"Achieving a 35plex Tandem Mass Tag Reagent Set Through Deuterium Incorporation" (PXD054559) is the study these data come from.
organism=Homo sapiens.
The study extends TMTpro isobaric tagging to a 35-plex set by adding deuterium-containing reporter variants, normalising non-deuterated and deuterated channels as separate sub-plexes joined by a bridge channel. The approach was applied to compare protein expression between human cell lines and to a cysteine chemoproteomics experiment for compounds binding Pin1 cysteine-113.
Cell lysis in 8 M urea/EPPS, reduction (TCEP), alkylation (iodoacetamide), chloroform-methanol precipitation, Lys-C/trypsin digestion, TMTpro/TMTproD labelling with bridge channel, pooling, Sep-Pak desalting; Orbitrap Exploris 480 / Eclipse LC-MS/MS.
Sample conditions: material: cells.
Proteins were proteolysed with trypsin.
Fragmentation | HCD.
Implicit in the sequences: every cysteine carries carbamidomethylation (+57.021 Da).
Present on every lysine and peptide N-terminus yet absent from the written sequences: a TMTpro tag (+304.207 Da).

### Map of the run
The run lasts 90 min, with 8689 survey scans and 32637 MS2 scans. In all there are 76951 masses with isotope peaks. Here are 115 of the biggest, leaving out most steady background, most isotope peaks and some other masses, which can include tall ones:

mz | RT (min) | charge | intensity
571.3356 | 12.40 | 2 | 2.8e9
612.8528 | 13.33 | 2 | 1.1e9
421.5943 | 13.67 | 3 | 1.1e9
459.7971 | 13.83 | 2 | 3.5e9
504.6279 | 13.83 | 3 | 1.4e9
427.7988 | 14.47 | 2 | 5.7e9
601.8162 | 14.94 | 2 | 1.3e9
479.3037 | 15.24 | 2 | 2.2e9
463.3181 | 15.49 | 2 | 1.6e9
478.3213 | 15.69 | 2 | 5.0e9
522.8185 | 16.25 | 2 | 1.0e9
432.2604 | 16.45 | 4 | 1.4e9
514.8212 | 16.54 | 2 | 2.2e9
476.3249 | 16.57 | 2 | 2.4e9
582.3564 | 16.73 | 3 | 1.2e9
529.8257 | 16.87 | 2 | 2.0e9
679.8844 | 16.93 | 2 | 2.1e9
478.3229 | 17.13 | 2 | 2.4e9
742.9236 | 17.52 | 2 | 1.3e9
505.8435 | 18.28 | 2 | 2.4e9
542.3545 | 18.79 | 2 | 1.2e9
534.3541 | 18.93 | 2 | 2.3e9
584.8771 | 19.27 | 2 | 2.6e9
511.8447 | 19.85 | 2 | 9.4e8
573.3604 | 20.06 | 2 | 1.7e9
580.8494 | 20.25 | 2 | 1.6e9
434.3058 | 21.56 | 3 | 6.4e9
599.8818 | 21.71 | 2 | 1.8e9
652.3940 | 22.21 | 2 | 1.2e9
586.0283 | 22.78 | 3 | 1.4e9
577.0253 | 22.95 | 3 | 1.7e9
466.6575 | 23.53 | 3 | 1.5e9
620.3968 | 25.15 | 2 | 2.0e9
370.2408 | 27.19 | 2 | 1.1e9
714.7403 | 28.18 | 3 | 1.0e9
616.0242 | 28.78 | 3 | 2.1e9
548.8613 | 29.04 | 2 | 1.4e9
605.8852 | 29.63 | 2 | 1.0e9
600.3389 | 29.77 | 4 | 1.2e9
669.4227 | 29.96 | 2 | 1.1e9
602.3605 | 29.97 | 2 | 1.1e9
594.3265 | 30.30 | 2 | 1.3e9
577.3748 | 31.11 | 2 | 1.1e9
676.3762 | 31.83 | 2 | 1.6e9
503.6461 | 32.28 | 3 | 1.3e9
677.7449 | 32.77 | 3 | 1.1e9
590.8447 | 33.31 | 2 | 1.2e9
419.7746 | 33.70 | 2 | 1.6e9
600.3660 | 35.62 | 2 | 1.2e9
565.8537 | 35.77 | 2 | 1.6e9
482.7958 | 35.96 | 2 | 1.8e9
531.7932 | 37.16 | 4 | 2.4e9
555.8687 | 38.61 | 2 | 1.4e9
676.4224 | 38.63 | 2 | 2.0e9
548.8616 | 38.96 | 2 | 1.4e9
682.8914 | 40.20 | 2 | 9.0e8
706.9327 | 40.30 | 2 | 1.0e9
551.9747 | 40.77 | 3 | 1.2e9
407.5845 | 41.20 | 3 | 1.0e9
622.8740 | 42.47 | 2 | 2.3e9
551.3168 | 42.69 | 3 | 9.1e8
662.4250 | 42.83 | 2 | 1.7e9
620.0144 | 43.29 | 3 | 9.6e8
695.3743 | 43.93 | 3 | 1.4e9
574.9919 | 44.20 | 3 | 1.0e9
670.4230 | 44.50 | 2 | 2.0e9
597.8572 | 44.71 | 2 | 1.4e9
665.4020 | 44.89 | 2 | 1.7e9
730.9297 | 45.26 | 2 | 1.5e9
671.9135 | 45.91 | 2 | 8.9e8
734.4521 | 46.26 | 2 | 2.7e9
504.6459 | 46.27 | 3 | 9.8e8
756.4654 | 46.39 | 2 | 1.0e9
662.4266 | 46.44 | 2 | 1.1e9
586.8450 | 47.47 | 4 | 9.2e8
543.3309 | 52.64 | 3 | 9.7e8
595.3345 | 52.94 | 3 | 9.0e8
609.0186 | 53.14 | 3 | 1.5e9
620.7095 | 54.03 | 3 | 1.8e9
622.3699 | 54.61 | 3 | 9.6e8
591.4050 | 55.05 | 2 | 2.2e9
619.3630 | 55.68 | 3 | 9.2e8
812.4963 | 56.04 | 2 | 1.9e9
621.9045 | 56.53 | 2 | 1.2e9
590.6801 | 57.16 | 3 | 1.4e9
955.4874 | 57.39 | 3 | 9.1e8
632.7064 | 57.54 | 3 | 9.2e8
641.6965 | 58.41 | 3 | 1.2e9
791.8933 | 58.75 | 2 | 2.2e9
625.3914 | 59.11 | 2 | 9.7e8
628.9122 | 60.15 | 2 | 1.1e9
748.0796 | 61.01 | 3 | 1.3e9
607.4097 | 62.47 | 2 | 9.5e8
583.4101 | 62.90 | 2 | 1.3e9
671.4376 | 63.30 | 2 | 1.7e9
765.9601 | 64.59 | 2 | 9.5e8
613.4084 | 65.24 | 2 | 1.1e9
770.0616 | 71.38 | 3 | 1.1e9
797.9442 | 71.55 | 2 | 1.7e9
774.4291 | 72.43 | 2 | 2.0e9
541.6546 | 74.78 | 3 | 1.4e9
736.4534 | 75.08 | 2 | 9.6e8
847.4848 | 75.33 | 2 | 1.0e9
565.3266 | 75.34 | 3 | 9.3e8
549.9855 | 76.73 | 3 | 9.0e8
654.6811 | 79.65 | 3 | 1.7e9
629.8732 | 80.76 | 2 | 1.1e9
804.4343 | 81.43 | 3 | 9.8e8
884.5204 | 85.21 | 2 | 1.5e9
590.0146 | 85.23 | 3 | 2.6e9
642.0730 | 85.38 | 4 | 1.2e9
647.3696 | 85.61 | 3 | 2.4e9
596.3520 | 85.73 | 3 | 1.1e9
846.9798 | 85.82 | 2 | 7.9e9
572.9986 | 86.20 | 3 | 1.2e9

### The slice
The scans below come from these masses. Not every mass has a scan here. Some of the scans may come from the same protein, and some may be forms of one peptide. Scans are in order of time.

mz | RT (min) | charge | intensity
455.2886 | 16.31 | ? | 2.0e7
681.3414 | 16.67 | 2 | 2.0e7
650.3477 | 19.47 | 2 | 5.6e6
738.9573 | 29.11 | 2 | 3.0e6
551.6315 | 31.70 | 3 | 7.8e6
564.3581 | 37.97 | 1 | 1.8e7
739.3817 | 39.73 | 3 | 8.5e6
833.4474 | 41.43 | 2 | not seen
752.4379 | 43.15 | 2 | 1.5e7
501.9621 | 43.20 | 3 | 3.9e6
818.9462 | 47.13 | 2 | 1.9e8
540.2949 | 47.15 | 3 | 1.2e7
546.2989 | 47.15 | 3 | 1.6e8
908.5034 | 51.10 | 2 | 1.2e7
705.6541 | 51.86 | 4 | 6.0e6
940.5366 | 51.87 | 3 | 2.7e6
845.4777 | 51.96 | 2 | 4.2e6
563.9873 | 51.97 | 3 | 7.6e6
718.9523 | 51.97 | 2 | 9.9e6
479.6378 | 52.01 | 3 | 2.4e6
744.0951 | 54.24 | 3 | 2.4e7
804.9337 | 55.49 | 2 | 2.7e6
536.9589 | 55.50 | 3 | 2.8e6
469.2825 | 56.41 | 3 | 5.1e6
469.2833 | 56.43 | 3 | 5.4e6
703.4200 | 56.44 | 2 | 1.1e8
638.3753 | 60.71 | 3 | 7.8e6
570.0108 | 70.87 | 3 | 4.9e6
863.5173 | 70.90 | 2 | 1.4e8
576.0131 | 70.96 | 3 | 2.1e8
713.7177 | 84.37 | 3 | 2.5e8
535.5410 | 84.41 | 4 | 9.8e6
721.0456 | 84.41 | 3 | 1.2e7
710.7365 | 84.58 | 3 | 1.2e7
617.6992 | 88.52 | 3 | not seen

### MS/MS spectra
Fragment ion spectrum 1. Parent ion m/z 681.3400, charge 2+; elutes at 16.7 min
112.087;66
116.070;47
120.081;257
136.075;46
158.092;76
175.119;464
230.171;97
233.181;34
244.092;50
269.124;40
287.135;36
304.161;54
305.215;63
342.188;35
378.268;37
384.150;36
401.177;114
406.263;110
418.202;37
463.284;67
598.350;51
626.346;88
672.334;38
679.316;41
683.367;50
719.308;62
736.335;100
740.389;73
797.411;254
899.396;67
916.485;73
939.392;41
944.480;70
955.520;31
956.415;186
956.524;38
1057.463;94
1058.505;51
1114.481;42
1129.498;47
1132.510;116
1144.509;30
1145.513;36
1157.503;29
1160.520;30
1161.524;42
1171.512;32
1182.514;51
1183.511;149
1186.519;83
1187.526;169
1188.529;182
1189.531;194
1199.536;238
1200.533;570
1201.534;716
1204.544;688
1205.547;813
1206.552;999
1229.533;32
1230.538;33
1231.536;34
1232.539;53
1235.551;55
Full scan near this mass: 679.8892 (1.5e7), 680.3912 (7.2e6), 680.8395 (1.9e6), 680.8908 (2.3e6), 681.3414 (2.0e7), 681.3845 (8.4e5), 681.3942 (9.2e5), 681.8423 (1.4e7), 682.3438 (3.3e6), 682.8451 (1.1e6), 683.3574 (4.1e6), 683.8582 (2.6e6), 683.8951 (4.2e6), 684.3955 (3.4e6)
Ranking:
  TGYGGGFNER (confident, 99%)
From: Zinc finger Ran-binding domain-containing protein 2 (ZRANB2, O95218)
Fragment ions:
y1	175.12
imm(F)	120.08
b6	797.41
y9	956.42
y3-NH3	401.18
b1	406.26
y7	736.34
b3	626.35
y1-NH3	158.09
b5	740.39
a7	916.49
b7	944.48
b2	463.28
y8	899.40
imm(R-NH3)	112.09
whole tag	305.22
y7-NH3	719.31
y2	304.16
a3	598.35
b4	683.37
imm(Y)	136.08
y9-NH3	939.39
y6	679.32
p-H2O++	672.33
a1	378.27
y3	418.20
y2-NH3	287.14

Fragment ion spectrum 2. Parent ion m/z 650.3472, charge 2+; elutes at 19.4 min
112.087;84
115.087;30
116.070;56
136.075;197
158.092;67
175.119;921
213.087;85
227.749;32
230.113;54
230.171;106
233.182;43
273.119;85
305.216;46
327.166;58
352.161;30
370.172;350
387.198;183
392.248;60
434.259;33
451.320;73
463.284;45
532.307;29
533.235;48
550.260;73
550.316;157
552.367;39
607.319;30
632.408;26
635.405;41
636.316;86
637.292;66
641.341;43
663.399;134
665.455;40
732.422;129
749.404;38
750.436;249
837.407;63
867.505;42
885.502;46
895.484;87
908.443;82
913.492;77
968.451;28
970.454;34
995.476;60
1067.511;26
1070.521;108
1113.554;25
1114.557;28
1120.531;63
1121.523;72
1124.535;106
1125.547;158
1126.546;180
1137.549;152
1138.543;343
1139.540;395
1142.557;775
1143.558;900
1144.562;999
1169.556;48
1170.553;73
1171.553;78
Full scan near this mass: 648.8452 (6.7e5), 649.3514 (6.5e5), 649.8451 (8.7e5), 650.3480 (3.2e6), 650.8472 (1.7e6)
Ranking:
  SASLSYPDR (confident, 99%)
From: Metal transporter CNNM4 (CNNM4, Q6P4Q7)
Fragment ions:
y1	175.12
y3-NH3	370.17
b5	750.44
imm(Y)	136.08
y3	387.20
b3	550.32
b4	663.40
b5-H2O	732.42
b6-H2O	895.48
y2-NH3	273.12
imm(R-NH3)	112.09
y8	908.44
b6	913.49
y4	550.26
y1-NH3	158.09
y5	637.29
y7	837.41
b1	392.25
y4-NH3	533.24
a6	885.50
whole tag	305.22
b2	463.28
p-H2O++	641.34
a4	635.41
b3-H2O	532.31

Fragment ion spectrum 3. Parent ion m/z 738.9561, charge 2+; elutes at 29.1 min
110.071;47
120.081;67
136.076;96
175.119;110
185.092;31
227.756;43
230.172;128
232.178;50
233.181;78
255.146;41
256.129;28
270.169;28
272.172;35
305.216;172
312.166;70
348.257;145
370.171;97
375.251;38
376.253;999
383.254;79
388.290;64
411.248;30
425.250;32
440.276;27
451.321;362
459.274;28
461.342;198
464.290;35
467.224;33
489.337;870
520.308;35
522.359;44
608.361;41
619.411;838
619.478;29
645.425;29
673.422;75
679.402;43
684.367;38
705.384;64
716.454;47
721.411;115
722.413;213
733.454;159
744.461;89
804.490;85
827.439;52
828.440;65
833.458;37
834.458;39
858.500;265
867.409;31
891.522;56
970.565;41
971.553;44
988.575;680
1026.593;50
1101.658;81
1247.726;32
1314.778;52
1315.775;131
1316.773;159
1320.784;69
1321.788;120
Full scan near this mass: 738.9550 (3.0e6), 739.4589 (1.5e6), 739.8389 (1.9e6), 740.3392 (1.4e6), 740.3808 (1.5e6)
Ranking:
  AIPSANPAK (confident, 99%)
From: Programmed cell death 6-interacting protein (PDCD6IP, Q8WUM4)
Fragment ions:
b1	376.25
b2	489.34
y3	619.41
y7	988.58
y1	451.32
b6	858.50
a2	461.34
whole tag	305.22
y4	733.45
a1	348.26
int PSAN	370.17
b5	744.46
y5	804.49
y8	1101.66
b4	673.42
y6	891.52
b8	1026.59
y2	522.36
y7-NH3	971.55
y7-H2O	970.57
int PSANP	467.22
int PS	185.09
a4	645.43
int PSA	256.13

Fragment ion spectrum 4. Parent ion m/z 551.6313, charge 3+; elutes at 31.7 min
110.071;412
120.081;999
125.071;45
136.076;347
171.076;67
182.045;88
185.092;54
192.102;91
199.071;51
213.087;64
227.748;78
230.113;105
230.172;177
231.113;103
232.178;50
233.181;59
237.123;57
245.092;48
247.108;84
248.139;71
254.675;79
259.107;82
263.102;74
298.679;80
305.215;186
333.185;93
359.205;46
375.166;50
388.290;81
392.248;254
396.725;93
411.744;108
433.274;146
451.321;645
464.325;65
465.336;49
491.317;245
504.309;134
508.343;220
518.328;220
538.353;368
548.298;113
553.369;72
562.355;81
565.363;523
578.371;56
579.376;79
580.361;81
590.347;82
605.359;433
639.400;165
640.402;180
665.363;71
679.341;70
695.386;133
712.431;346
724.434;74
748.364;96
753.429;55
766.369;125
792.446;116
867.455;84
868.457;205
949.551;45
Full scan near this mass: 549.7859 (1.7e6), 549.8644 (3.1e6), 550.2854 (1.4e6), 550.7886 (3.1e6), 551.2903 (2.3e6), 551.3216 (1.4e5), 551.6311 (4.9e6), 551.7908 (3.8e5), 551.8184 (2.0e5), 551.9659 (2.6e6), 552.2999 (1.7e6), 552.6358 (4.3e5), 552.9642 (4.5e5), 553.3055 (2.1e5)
Ranking:
  SVNFDM[Oxidation]TSK (confident, 99%)
From: Programmed cell death 6-interacting protein (PDCD6IP, Q8WUM4)
Fragment ions:
imm(F)	120.08
y1	451.32
b3	605.36
y2	538.35
b1	392.25
b2	491.32
whole tag	305.22
y3	639.40
b5	867.46

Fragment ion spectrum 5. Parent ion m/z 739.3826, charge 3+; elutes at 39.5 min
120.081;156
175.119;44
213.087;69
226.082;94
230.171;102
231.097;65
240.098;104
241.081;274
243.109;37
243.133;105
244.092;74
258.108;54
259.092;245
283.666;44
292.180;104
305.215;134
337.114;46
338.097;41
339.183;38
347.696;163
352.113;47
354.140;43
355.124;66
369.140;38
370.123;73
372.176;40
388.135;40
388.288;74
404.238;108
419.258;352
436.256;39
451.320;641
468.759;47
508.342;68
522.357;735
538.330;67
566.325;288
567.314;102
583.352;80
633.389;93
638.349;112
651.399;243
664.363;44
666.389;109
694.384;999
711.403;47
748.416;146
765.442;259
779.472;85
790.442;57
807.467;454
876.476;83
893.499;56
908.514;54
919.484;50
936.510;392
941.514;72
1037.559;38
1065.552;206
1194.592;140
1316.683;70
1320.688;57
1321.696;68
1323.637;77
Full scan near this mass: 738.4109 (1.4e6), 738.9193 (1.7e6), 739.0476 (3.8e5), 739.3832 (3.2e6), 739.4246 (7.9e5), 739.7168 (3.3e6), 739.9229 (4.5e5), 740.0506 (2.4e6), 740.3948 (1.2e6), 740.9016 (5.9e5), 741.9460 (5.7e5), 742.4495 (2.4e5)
Ranking:
  NFQLEEEEQNEAK (confident, 99%)
From: NEDD8 ultimate buster 1 (NUB1, Q9Y5A7)
Fragment ions:
b3	694.38
y2	522.36
y1	451.32
b4	807.47
b5	936.51
b1	419.26
b2	566.33
int EE-H2O	241.08
y4	765.44
int EE	259.09
y3	651.40
b6	1065.55
imm(F)	120.08
y4-NH3	748.42
b7	1194.59
whole tag	305.22
a3	666.39
int LE	243.13
int EQ-H2O	240.10
int NE-H2O	226.08
y3-H2O	633.39
a4	779.47
y5-NH3	876.48
b8	1323.64
int NE	244.09
int EEE-H2O	370.12
a2	538.33
int EE-CO	231.10
b4-NH3	790.44
y5	893.50
int EQ	258.11
a5	908.51
b5-NH3	919.48
int EEE	388.14
int LEE	372.18
a6	1037.56
int QN	243.11

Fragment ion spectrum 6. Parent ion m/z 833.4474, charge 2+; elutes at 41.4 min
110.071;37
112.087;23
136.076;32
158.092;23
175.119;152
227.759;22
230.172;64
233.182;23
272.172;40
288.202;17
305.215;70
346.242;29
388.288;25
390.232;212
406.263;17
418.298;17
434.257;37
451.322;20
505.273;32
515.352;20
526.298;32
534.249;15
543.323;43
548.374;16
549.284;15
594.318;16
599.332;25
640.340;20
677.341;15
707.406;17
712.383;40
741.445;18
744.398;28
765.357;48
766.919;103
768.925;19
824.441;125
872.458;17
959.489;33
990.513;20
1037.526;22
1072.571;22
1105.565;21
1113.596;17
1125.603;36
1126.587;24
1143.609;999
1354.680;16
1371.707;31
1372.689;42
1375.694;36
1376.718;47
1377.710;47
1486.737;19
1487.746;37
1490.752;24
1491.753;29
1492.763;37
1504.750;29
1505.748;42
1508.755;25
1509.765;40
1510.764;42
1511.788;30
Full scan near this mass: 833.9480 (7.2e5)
Ranking:
  W[Dioxidation]ALSQSNPSALR (probable, 90%)
From: Transitional endoplasmic reticulum ATPase (VCP, P55072)
Fragment ions:
y11	1143.61
y1	175.12
p-H2O++	824.44
whole tag	305.22
y5	543.32
y11-H2O	1125.60
y9	959.49
y5-NH3	526.30
y7	744.40
y11-NH3	1126.59
imm(R-NH3)	112.09
y1-NH3	158.09
y10	1072.57
b7-H2O	1105.57
y6-NH3	640.34
y2	288.20
b3	707.41
y8	872.46
b2	594.32

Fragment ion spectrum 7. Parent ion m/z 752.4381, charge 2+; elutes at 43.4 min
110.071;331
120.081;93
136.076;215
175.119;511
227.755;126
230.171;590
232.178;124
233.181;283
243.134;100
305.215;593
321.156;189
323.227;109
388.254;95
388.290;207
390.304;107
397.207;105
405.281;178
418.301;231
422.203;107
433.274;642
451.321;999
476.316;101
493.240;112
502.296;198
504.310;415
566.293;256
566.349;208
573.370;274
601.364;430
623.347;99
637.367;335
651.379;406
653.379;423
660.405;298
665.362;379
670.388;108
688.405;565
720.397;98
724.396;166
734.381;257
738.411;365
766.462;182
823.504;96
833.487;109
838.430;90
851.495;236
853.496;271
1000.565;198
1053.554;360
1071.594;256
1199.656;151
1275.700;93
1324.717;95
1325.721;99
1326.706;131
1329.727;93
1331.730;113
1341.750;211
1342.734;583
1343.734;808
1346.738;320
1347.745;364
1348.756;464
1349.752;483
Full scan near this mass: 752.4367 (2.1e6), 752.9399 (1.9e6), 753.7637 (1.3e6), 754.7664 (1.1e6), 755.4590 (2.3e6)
Ranking:
  QAFSLSDK (confident, 99%)
From: HMG domain-containing protein 3 (HMGXB3, Q12766)
Fragment ions:
y1	451.32
b1	433.27
whole tag	305.22
y3	653.38
b2	504.31
b3	651.38
b4	738.41
b7	1053.55
y5	853.50
y7	1071.59
b5	851.50
y2	566.35
y6	1000.57
y4	766.46
a1	405.28
b5-H2O	833.49
a2	476.32
b4-H2O	720.40
a5	823.50
imm(F)	120.08

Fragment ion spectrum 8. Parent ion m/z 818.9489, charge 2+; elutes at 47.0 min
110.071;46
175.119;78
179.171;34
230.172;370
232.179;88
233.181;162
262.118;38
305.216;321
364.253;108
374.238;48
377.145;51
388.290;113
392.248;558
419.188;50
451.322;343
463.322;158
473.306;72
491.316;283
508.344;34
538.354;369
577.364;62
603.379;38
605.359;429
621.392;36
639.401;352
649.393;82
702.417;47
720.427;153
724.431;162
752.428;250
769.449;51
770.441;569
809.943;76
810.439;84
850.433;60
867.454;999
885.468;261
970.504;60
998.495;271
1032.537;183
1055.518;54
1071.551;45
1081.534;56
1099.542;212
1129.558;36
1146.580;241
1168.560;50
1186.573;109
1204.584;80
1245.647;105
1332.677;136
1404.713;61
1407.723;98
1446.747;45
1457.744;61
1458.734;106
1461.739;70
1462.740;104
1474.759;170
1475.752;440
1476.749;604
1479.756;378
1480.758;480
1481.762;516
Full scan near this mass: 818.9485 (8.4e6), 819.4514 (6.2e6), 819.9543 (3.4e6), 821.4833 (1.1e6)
Compared with scan 4, this peptide measures about 15.99 Da lighter. Shared peaks include that scan's b1, b2, b3, b5, y1, y2 and y3.
Ranking:
  SVNFDMTSK (confident, 99%)
From: Programmed cell death 6-interacting protein (PDCD6IP, Q8WUM4)
Fragment ions:
b5	867.45
y4	770.44
b1	392.25
b3	605.36
y2	538.35
y3	639.40
y1	451.32
whole tag	305.22
b2	491.32
b6	998.50
y5	885.47
b4	752.43
y7	1146.58
b7	1099.54
y6	1032.54
a4	724.43
a2	463.32
b8	1186.57
a1	364.25
y8	1245.65
p-NH3++	810.44
p-H2O++	809.94
b2-H2O	473.31
a3	577.36
b5-NH3	850.43
a6	970.50
b7-H2O	1081.53
int NFD	377.15
b8-H2O	1168.56
a7	1071.55
int NF	262.12
y7-NH3	1129.56
y3-H2O	621.39

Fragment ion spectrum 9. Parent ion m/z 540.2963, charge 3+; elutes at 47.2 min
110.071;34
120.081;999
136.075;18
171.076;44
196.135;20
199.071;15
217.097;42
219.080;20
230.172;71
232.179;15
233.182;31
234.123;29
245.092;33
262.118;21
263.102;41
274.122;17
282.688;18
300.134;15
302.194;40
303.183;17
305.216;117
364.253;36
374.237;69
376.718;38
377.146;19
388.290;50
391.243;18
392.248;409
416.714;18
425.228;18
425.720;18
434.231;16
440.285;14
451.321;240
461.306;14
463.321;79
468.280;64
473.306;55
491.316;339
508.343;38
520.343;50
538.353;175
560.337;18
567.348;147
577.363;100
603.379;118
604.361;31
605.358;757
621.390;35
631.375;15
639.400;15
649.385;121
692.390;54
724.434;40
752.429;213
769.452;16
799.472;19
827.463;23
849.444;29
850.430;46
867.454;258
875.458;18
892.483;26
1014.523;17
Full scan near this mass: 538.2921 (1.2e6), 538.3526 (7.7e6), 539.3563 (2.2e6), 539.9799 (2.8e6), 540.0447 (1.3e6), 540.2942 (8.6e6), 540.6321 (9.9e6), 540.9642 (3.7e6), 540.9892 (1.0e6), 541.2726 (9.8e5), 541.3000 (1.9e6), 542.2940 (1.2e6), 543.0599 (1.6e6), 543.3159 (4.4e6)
Relative to scan 8, the neutral mass is about 18.02 Da lighter. The peaks in common include scan 8's b1, b2, b3, b4, y1, y2 and y3. Moved by the same mass: that scan's b5 to 849.44, y5 to 867.45, y6 to 1014.52.
Ranking:
  SVNFD[Dehydrated]MTSK (probable, 85%)
  SVNFDMT[Dehydrated]SK (unlikely, 5%)
Too few site-determining ions to place the modification firmly.
From: Programmed cell death 6-interacting protein (PDCD6IP, Q8WUM4)
Fragment ions, taking the likeliest candidate:
imm(F)	120.08
b3	605.36
b1	392.25
b2	491.32
y5	867.45
y1	451.32
b4	752.43
y2	538.35
whole tag	305.22
a3	577.36
a2	463.32
b2-H2O	473.31
y2-H2O	520.34
y5-NH3	850.43
int FD[Dehydrated]-CO	217.10
a4	724.43
y4-H2O++	376.72
a1	364.25
y3-H2O	621.39
int FD[Dehydrated]	245.09
int NF-CO	234.12
b5	849.44
int NF	262.12
y5-H2O++	425.23
y5-NH3++	425.72
y6	1014.52
y5++	434.23
y3	639.40

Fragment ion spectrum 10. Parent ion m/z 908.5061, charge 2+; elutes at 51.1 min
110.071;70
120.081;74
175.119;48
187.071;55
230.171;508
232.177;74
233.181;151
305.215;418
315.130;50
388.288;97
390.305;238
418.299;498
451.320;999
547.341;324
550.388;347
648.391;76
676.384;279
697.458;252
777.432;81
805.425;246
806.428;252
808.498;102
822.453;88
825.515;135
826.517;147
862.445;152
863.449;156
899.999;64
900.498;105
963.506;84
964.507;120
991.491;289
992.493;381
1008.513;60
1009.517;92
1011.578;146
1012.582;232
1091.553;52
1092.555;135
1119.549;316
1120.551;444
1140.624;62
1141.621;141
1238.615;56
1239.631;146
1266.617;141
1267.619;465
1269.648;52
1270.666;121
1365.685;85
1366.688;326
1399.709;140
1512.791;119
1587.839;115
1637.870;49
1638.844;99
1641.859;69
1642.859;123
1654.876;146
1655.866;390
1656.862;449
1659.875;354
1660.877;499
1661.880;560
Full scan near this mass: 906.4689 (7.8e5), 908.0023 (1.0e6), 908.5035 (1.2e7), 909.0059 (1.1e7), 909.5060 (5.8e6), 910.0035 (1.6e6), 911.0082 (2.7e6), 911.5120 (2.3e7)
Ranking:
  LEEEGEQFVK (confident, 99%)
From: Sterol carrier protein 2 (SCP2, P22307)
Fragment ions:
y1	451.32
b1	418.30
whole tag	305.22
y2	550.39
b2	547.34
b7	1119.55
b6	991.49
b3	676.38
b4 isotope	806.43
y3	697.46
b4	805.43
a1	390.31
b5 isotope	863.45
b5	862.45
y6	1011.58
b8	1266.62
y4	825.52
b9	1365.69
a4	777.43
a3	648.39
imm(F)	120.08
y7	1140.62
a8	1238.62
a7	1091.55
int GEQ	315.13

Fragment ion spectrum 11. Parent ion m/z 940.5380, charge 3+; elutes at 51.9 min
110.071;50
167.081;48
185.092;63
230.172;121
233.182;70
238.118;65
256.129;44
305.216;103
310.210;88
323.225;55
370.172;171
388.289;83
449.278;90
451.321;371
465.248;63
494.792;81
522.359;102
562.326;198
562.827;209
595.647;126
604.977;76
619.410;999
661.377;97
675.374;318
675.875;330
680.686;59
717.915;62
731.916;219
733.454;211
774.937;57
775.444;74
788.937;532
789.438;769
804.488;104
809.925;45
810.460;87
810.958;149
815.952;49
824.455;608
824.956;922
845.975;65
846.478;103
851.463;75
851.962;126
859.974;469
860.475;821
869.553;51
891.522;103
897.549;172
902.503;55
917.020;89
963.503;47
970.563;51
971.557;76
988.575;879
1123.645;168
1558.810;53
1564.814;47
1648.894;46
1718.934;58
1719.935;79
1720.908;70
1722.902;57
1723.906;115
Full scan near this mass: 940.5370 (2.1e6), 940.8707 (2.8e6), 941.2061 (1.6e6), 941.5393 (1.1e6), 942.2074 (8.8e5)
Compared with scan 3, this peptide measures about 1342.69 Da heavier. Shared peaks include that scan's y1, y2, y3, y4, y5, y6 and y7. Moved by the same mass: that scan's b1 to 1718.93 (b10 here).
Ranking:
  CKPEPELNAAIPSANPAK (confident, 99%)
From: Programmed cell death 6-interacting protein (PDCD6IP, Q8WUM4)
Fragment ions:
y3	619.41
b9++ isotope	824.96
y7	988.58
b10++ isotope	860.48
b8++ isotope	789.44
b9++	824.46
b8++	788.94
b10++	859.97
y1	451.32
b6++ isotope	675.88
b6++	675.37
b7++	731.92
y4	733.45
b4++ isotope	562.83
b4++	562.33
b2	897.55
int PSAN	370.17
b4	1123.65
b10-NH3++ isotope	851.96
y5	804.49
whole tag	305.22
y6	891.52
y2	522.36
b2++	449.28
y3++	310.21
y7++	494.79
b10 isotope	1719.94
y7-NH3	971.56
b10-NH3++	851.46
int PSA-H2O	238.12
int PS	185.09
b1	465.25
b10	1718.93
y7-H2O	970.56
a2	869.55
int PS-H2O	167.08
int PSA	256.13

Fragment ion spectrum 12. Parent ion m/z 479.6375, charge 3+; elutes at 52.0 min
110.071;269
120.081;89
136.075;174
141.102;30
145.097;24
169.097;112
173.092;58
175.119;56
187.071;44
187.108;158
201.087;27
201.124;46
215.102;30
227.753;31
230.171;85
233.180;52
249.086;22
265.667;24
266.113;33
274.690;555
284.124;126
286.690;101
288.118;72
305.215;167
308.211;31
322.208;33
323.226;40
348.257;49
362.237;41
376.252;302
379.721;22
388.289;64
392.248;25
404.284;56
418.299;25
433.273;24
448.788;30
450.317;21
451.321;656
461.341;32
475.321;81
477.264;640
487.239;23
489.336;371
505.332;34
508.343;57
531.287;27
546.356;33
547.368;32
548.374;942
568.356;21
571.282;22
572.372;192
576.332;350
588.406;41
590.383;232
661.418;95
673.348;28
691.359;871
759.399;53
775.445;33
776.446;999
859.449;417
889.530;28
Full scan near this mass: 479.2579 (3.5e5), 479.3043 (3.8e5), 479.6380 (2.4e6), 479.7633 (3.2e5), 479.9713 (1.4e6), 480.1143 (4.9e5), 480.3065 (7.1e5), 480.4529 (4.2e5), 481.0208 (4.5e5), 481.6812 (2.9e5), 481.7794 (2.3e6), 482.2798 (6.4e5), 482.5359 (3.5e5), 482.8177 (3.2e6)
Ranking:
  ALTADLPK (confident, 99%)
From: FERM, ARHGEF and pleckstrin domain-containing protein 2 (FARP2, O94887)
Fragment ions:
b5	776.45
y2	548.37
y1	451.32
y2++	274.69
b2	489.34
b1	376.25
b3	590.38
b3-H2O	572.37
whole tag	305.22
b4	661.42
int TAD	288.12
int TA	173.09
a1	348.26
int AD	187.07
a2	461.34
b6	889.53
int TA-CO	145.10

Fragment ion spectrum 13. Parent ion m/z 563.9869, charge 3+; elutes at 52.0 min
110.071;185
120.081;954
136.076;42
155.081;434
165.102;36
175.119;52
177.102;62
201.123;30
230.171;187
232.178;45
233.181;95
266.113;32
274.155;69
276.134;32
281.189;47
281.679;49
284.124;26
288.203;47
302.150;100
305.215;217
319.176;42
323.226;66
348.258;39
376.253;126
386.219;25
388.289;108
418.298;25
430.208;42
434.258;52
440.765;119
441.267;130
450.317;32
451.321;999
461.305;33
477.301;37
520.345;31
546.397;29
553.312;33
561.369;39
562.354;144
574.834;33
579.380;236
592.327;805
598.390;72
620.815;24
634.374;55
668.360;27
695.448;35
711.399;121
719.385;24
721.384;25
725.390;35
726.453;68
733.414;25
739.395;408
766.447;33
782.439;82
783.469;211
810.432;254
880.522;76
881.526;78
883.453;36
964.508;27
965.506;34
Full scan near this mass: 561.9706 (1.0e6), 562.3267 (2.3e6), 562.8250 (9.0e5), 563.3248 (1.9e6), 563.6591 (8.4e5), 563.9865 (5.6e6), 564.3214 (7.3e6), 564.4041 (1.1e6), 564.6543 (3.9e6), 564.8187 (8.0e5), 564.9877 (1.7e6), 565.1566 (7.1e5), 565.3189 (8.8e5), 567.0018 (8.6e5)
Ranking:
  ATDFAPGFQK (confident, 99%)
From: Importin-5 (IPO5, O00410)
Fragment ions:
y1	451.32
imm(F)	120.08
b3	592.33
int PG	155.08
b4	739.40
b5	810.43
y2	579.38
whole tag	305.22
y4	783.47
y2-NH3	562.35
y5++ isotope	441.27
b1	376.25
a4	711.40
y5++	440.77
int PGF	302.15
a5	782.44
y5 isotope	881.53
y5	880.52
y3	726.45
y2-NH3++	281.68
int PGFQ	430.21
a1	348.26
y2-H2O	561.37
b2	477.30
y4-NH3	766.45
int FQ	276.13
b7	964.51
b4-H2O	721.38

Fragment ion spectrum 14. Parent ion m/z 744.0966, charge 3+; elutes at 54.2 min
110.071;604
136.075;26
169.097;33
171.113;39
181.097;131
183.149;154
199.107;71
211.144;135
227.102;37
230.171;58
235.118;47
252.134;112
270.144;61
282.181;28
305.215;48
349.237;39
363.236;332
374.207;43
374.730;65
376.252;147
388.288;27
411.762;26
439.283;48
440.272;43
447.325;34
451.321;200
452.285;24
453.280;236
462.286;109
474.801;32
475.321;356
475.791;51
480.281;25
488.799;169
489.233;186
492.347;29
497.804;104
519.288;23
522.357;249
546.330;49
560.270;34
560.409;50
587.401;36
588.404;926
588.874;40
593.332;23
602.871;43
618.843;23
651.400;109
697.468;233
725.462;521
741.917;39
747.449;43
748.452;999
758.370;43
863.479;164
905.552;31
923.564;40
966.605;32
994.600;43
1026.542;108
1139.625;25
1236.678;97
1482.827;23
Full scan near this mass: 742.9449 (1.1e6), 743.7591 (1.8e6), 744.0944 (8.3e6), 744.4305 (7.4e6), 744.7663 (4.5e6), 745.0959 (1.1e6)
Ranking:
  AVLHPTAPLYDPEAK (confident, 99%)
From: Mitochondrial Rho GTPase 2 (RHOT2, Q8IXI1)
Fragment ions:
y4	748.45
b3	588.40
imm(H)	110.07
b4	725.46
b2	475.32
b4++	363.24
y2	522.36
b6-H2O++	453.28
a4	697.47
y1	451.32
int PLYD	489.23
b7-H2O++	488.80
y5	863.48
int PL-CO	183.15
b1	376.25
int PL	211.14
int PT-H2O	181.10
int PTA-H2O	252.13
y3	651.40
b6++	462.29
y6	1026.54
b7++	497.80
y8	1236.68
int PT	199.11
y4++	374.73
int PTA	270.14
a3	560.41
b8++	546.33
whole tag	305.22
int HP	235.12
int PLY	374.21
b9++	602.87
b7	994.60
b6	923.56
int PT-CO	171.11
b11++	741.92
int PE	227.10
a2	447.33
int AP	169.10
a7	966.61
b6-H2O	905.55
int APL	282.18
imm(Y)	136.08
b5++	411.76
int PTAPL	480.28
y7	1139.63
y8++	618.84
b11	1482.83

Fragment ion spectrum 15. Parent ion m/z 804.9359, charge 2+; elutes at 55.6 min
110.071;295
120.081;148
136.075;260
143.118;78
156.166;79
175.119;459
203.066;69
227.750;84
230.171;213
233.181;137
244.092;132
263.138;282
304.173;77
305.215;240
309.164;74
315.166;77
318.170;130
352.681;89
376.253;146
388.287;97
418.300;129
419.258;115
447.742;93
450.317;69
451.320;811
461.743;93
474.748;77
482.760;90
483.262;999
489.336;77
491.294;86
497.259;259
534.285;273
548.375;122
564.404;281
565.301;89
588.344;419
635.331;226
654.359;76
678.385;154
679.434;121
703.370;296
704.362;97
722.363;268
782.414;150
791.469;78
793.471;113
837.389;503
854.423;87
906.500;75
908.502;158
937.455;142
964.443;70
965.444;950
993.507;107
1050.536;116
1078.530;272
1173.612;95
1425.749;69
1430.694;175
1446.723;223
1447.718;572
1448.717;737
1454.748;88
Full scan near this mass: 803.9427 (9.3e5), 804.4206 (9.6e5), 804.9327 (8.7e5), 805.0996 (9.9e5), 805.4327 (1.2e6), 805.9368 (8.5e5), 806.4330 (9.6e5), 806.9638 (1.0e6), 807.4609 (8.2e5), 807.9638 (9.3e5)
Ranking:
  MELIDDNTVVR (probable, 90%)
From: Epithelial splicing regulatory protein 1 (ESRP1, Q6NXG1)
Fragment ions:
y1	175.12
y5	588.34
y6	703.37
whole tag	305.22
b3	678.39
y10	1173.61
b2	565.30
b4	791.47
b5	906.50

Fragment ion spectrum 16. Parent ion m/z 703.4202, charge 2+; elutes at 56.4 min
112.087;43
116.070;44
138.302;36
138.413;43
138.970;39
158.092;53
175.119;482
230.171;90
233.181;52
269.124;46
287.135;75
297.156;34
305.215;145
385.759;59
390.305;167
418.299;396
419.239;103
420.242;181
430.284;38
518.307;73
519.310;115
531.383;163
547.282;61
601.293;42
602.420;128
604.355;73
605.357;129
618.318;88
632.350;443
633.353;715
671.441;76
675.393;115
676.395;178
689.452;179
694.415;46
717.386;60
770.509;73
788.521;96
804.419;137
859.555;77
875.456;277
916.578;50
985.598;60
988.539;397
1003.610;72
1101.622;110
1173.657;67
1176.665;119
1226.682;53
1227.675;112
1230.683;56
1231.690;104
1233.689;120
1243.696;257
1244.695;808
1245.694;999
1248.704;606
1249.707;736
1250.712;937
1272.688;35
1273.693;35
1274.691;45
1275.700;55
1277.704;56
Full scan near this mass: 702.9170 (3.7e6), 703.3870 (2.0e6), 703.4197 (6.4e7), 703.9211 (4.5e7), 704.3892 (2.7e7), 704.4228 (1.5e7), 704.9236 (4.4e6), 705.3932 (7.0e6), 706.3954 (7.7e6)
Ranking:
  LIASVAGSVER (confident, 99%)
From: Exosome complex component RRP4 (EXOSC2, Q13868)
Fragment ions:
y1	175.12
y10	988.54
b1	418.30
y9	875.46
b4	689.45
a1	390.31
b2	531.38
whole tag	305.22
y8	804.42
b3	602.42
b5	788.52
y6	618.32
b6	859.56
b4-H2O	671.44
y2-NH3	287.14
b5-H2O	770.51
b8	1003.61
y5	547.28
y7	717.39
b8-H2O	985.60
y1-NH3	158.09
b7	916.58
p-H2O++	694.42
imm(R-NH3)	112.09
y6-NH3	601.29

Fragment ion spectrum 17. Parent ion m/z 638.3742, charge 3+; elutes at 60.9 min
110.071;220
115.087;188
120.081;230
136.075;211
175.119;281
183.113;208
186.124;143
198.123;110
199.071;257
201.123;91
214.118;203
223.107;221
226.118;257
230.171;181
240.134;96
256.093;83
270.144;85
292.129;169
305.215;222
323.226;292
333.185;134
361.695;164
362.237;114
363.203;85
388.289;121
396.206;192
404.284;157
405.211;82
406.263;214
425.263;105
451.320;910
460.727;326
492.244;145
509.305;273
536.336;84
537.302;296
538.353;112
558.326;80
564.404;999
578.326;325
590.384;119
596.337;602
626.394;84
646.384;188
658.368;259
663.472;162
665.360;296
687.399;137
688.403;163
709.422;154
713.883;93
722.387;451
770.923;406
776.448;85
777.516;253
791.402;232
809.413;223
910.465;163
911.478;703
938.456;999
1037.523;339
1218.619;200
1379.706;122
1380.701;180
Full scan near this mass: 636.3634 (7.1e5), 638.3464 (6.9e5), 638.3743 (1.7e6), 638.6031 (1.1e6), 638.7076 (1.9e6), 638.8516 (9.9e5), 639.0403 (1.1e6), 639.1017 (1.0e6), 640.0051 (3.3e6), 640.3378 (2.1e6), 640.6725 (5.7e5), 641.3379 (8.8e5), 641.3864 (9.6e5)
Ranking:
  TMQGSEVVNVLK (confident, 99%)
From: Programmed cell death 6-interacting protein (PDCD6IP, Q8WUM4)
Fragment ions:
y2	564.40
b6	938.46
y1	451.32
b4	722.39
b7	1037.52
b2	537.30
b3	665.36
a2	509.31
y4	777.52
b5-H2O	791.40
b5	809.41
whole tag	305.22
b1	406.26
a6	910.47
y3	663.47

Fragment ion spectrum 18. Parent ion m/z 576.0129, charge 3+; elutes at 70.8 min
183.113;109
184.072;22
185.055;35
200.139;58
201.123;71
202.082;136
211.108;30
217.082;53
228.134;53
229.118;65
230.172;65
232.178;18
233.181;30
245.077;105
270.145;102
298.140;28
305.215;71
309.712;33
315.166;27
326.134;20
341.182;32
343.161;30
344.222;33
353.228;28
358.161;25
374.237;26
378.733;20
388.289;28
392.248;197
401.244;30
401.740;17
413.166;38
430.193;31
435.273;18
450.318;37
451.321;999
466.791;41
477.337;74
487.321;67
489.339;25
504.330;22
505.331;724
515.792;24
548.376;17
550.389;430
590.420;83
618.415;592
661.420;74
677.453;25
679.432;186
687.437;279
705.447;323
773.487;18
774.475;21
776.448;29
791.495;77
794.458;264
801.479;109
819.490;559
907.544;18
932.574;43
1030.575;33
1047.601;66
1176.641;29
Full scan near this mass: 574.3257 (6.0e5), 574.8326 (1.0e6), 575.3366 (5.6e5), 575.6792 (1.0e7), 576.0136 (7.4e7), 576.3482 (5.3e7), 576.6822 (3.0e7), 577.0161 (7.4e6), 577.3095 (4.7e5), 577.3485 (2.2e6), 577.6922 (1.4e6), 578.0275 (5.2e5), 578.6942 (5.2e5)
Ranking:
  SLLSNLDEVK (confident, 99%)
From: Programmed cell death 6-interacting protein (PDCD6IP, Q8WUM4)
Fragment ions:
y1	451.32
b2	505.33
b3	618.42
b5	819.49
y2	550.39
b4	705.45
b4-H2O	687.44
y4	794.46
b1	392.25
y3	679.43
int SN	202.08
b5-H2O	801.48
int LS-H2O	183.11
int DE	245.08
a3	590.42
a5	791.50
a2	477.34
y3-H2O	661.42
int LS	201.12
whole tag	305.22
b2-H2O	487.32
b7	1047.60
int LD	229.12
int NL-CO	200.14
int DE-CO	217.08
int NL	228.13
b6	932.57
b7-NH3	1030.58
int SNLD	430.19
int NLD	343.16
y4-H2O	776.45
b8	1176.64
int LSN	315.17
int LDE	358.16
a4	677.45
int SN-H2O	184.07
y5	907.54

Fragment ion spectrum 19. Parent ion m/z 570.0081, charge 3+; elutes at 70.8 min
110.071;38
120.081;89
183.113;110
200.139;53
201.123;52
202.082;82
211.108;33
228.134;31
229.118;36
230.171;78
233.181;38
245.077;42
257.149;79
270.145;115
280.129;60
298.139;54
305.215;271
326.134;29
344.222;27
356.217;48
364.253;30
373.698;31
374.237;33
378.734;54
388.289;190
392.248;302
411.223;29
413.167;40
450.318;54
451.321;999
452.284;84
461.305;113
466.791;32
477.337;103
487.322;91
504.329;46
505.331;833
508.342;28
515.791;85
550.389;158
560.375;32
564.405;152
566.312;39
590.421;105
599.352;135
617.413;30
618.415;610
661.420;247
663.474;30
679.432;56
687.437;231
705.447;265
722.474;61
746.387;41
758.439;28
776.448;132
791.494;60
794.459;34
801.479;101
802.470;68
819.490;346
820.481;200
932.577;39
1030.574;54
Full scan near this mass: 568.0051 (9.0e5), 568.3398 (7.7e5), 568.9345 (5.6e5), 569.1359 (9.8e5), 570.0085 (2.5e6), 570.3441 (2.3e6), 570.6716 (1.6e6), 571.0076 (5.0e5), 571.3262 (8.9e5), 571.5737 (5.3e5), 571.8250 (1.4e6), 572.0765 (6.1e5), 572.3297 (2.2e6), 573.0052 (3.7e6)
Relative to scan 18, the neutral mass is about 18.01 Da lighter. Recurring here: that scan's b2, b3, b4, b5, b6, y1, y2 and y3. Moved by the same mass: scan 18's y4 to 776.45.
Ranking:
  SLLSNLD[Dehydrated]EVK (likely, 70%)
  SLLSNLDE[Dehydrated]VK (unlikely, 20%)
Too few site-determining ions to place the modification firmly.
From: Programmed cell death 6-interacting protein (PDCD6IP, Q8WUM4)
Fragment ions, taking the likeliest candidate:
y1	451.32
b2	505.33
b3	618.42
b5	819.49
b1	392.25
whole tag	305.22
b4	705.45
y3-H2O	661.42
b4-H2O	687.44
y2	550.39
y4	776.45
int LD[Dehydrated]-CO	183.11
a3	590.42
a2	477.34
b5-H2O	801.48
b2-H2O	487.32
int SN	202.08
b5-NH3	802.47
a5	791.49
y3	679.43
int NL-CO	200.14
int LS	201.12
b6	932.58
int EV	229.12
int LD[Dehydrated]	211.11
int NL	228.13
a1	364.25
int D[Dehydrated]EV	326.13
y4-H2O	758.44

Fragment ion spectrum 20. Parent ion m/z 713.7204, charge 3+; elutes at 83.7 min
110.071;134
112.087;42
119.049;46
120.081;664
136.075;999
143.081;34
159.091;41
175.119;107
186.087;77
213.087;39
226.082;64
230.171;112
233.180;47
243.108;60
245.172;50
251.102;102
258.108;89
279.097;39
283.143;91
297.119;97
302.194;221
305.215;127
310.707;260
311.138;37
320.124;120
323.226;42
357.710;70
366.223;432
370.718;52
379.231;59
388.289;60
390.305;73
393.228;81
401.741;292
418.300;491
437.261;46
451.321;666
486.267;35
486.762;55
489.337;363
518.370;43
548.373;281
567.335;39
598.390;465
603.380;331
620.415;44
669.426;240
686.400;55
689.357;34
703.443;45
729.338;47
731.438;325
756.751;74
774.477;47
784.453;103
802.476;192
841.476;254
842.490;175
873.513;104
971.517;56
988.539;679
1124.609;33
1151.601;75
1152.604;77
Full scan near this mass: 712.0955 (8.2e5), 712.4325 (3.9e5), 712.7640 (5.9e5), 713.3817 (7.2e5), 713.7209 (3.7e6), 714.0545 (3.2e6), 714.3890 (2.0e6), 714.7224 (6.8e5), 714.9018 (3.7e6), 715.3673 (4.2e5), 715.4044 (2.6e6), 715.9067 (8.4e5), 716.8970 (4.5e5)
Ranking:
  LANQAADYFGDAFK (confident, 99%)
From: Programmed cell death 6-interacting protein (PDCD6IP, Q8WUM4)
Fragment ions:
imm(Y)	136.08
b7	988.54
y1	451.32
imm(F)	120.08
b1	418.30
y2	598.39
b2	489.34
b3	603.38
b4	731.44
y5	841.48
y3	669.43
b5	802.48
whole tag	305.22
int FGD	320.12
b6	873.51
y4	784.45
int DY-CO	251.10
int YF-CO	283.14
int AAD	258.11
b8 isotope	1152.60
int AN	186.09
b8	1151.60
a1	390.31
int NQ	243.11
b7-NH3	971.52
a5	774.48
a4	703.44
int DY	279.10
int YF	311.14
y6-NH3++	486.27
int AA	143.08

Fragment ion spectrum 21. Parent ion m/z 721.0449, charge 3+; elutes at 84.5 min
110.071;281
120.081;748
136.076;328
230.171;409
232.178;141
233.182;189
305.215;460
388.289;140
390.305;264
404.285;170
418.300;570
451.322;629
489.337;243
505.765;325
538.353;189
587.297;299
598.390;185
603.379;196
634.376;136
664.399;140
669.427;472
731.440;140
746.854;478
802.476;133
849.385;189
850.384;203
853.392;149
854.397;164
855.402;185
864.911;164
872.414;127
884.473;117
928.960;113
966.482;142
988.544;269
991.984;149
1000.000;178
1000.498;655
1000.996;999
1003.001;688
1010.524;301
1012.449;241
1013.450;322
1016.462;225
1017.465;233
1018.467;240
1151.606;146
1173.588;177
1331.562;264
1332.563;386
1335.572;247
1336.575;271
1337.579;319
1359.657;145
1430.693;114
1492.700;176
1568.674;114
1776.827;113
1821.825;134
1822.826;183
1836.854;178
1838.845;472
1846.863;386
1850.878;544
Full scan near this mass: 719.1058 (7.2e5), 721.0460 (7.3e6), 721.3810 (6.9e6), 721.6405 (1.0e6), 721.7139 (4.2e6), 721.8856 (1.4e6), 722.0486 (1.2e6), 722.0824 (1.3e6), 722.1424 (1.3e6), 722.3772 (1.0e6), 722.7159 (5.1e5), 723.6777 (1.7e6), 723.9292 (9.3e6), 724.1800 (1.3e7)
Ranking: not identified

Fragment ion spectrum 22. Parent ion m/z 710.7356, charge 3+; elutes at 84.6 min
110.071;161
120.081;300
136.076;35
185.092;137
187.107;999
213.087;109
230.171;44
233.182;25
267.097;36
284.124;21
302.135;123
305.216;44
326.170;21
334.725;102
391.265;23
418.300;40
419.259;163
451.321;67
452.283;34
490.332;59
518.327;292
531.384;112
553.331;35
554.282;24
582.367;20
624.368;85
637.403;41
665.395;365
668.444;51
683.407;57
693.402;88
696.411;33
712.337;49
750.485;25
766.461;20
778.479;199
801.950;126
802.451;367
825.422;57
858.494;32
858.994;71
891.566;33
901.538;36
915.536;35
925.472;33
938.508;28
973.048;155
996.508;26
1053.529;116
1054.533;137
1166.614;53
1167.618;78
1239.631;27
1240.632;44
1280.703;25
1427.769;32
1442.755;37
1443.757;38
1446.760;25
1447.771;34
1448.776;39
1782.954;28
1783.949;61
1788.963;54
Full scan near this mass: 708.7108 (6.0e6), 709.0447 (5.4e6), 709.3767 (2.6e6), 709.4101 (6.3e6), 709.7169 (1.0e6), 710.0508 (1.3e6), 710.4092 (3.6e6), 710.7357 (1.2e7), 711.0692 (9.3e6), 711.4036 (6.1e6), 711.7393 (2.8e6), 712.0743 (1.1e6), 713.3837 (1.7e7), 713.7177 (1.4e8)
Ranking:
  NVFIIGATNRPDIIDPA (confident, 99%)
From: Transitional endoplasmic reticulum ATPase (VCP, P55072)
Fragment ions:
y2	187.11
b3	665.40
imm(F)	120.08
b2	518.33
b4	778.48
b1	419.26
int PD-CO	185.09
b12++	801.95
y3	302.14
int PD	213.09
a2	490.33
whole tag	305.22
a3	637.40
y14-NH3	1448.78
b5	891.57
b13++	858.49
y12	1239.63
a4	750.49
int PDIID	554.28
a1	391.27
int PDI	326.17
y3-H2O	284.12

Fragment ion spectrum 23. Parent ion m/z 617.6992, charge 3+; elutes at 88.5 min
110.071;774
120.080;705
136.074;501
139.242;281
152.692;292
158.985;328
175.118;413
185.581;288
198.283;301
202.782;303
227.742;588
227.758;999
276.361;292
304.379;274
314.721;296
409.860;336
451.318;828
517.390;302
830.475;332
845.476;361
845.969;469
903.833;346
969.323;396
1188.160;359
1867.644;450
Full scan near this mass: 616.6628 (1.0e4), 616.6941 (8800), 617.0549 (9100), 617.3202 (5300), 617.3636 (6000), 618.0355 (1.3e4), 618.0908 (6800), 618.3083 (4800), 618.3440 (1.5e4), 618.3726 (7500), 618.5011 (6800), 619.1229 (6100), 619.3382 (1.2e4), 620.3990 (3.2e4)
Ranking: no confident match

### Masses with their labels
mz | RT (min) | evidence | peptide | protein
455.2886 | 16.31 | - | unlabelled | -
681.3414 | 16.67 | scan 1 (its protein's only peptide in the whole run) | TGYGGGFNER | ZRANB2 (rests on one peptide)
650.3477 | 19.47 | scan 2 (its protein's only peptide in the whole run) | SASLSYPDR | CNNM4 (rests on one peptide)
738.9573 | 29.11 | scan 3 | AIPSANPAK | PDCD6IP
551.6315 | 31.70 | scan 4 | SVNFDM[Oxidation]TSK | PDCD6IP
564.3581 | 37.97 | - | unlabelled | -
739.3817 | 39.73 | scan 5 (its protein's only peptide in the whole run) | NFQLEEEEQNEAK | NUB1 (rests on one peptide)
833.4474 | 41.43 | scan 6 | W[Dioxidation]ALSQSNPSALR | VCP
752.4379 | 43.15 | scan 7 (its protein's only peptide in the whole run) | QAFSLSDK | HMGXB3 (rests on one peptide)
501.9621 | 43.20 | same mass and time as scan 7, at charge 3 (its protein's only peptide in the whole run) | QAFSLSDK | HMGXB3 (rests on one peptide)
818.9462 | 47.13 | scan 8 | SVNFDMTSK | PDCD6IP
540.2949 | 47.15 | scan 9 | SVNFD[Dehydrated]MTSK (site uncertain) | PDCD6IP
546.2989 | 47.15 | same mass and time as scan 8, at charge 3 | SVNFDMTSK | PDCD6IP
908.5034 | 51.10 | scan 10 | LEEEGEQFVK | SCP2
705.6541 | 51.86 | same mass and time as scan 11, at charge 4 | CKPEPELNAAIPSANPAK | PDCD6IP
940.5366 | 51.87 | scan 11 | CKPEPELNAAIPSANPAK | PDCD6IP
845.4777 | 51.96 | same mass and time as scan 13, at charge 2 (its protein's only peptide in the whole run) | ATDFAPGFQK | IPO5 (rests on one peptide)
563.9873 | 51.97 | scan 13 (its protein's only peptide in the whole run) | ATDFAPGFQK | IPO5 (rests on one peptide)
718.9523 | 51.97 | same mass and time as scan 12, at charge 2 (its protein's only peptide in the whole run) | ALTADLPK | FARP2 (rests on one peptide)
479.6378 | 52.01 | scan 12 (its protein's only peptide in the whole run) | ALTADLPK | FARP2 (rests on one peptide)
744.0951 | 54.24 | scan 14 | AVLHPTAPLYDPEAK | RHOT2
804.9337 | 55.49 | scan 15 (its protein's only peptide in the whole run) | MELIDDNTVVR | ESRP1 (rests on one peptide)
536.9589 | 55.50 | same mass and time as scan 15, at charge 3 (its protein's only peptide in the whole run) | MELIDDNTVVR | ESRP1 (rests on one peptide)
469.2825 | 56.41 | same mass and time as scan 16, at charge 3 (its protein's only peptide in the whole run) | LIASVAGSVER | EXOSC2 (rests on one peptide)
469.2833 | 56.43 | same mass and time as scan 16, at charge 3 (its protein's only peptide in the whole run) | LIASVAGSVER | EXOSC2 (rests on one peptide)
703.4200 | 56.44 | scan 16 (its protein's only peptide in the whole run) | LIASVAGSVER | EXOSC2 (rests on one peptide)
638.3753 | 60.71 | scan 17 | TMQGSEVVNVLK | PDCD6IP
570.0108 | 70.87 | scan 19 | SLLSNLD[Dehydrated]EVK (site uncertain) | PDCD6IP
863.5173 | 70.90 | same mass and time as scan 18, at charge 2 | SLLSNLDEVK | PDCD6IP
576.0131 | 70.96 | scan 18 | SLLSNLDEVK | PDCD6IP
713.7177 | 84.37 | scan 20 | LANQAADYFGDAFK | PDCD6IP
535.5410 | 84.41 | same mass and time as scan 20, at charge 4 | LANQAADYFGDAFK | PDCD6IP
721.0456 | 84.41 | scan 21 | unlabelled | -
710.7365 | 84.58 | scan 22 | NVFIIGATNRPDIIDPA | VCP
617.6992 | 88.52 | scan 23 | unlabelled | -

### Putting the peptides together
- Scans 3, 4, 8, 9, 11, 17, 18, 19 and 20: 6 peptides of Programmed cell death 6-interacting protein (PDCD6IP, Q8WUM4). These scans cover residues 216-229, 524-563 and 575-583 of its 868 residues.
- Scans 6 and 22: 2 peptides of Transitional endoplasmic reticulum ATPase (VCP, P55072). These scans cover residues 454-465 and 616-632 of its 806 residues.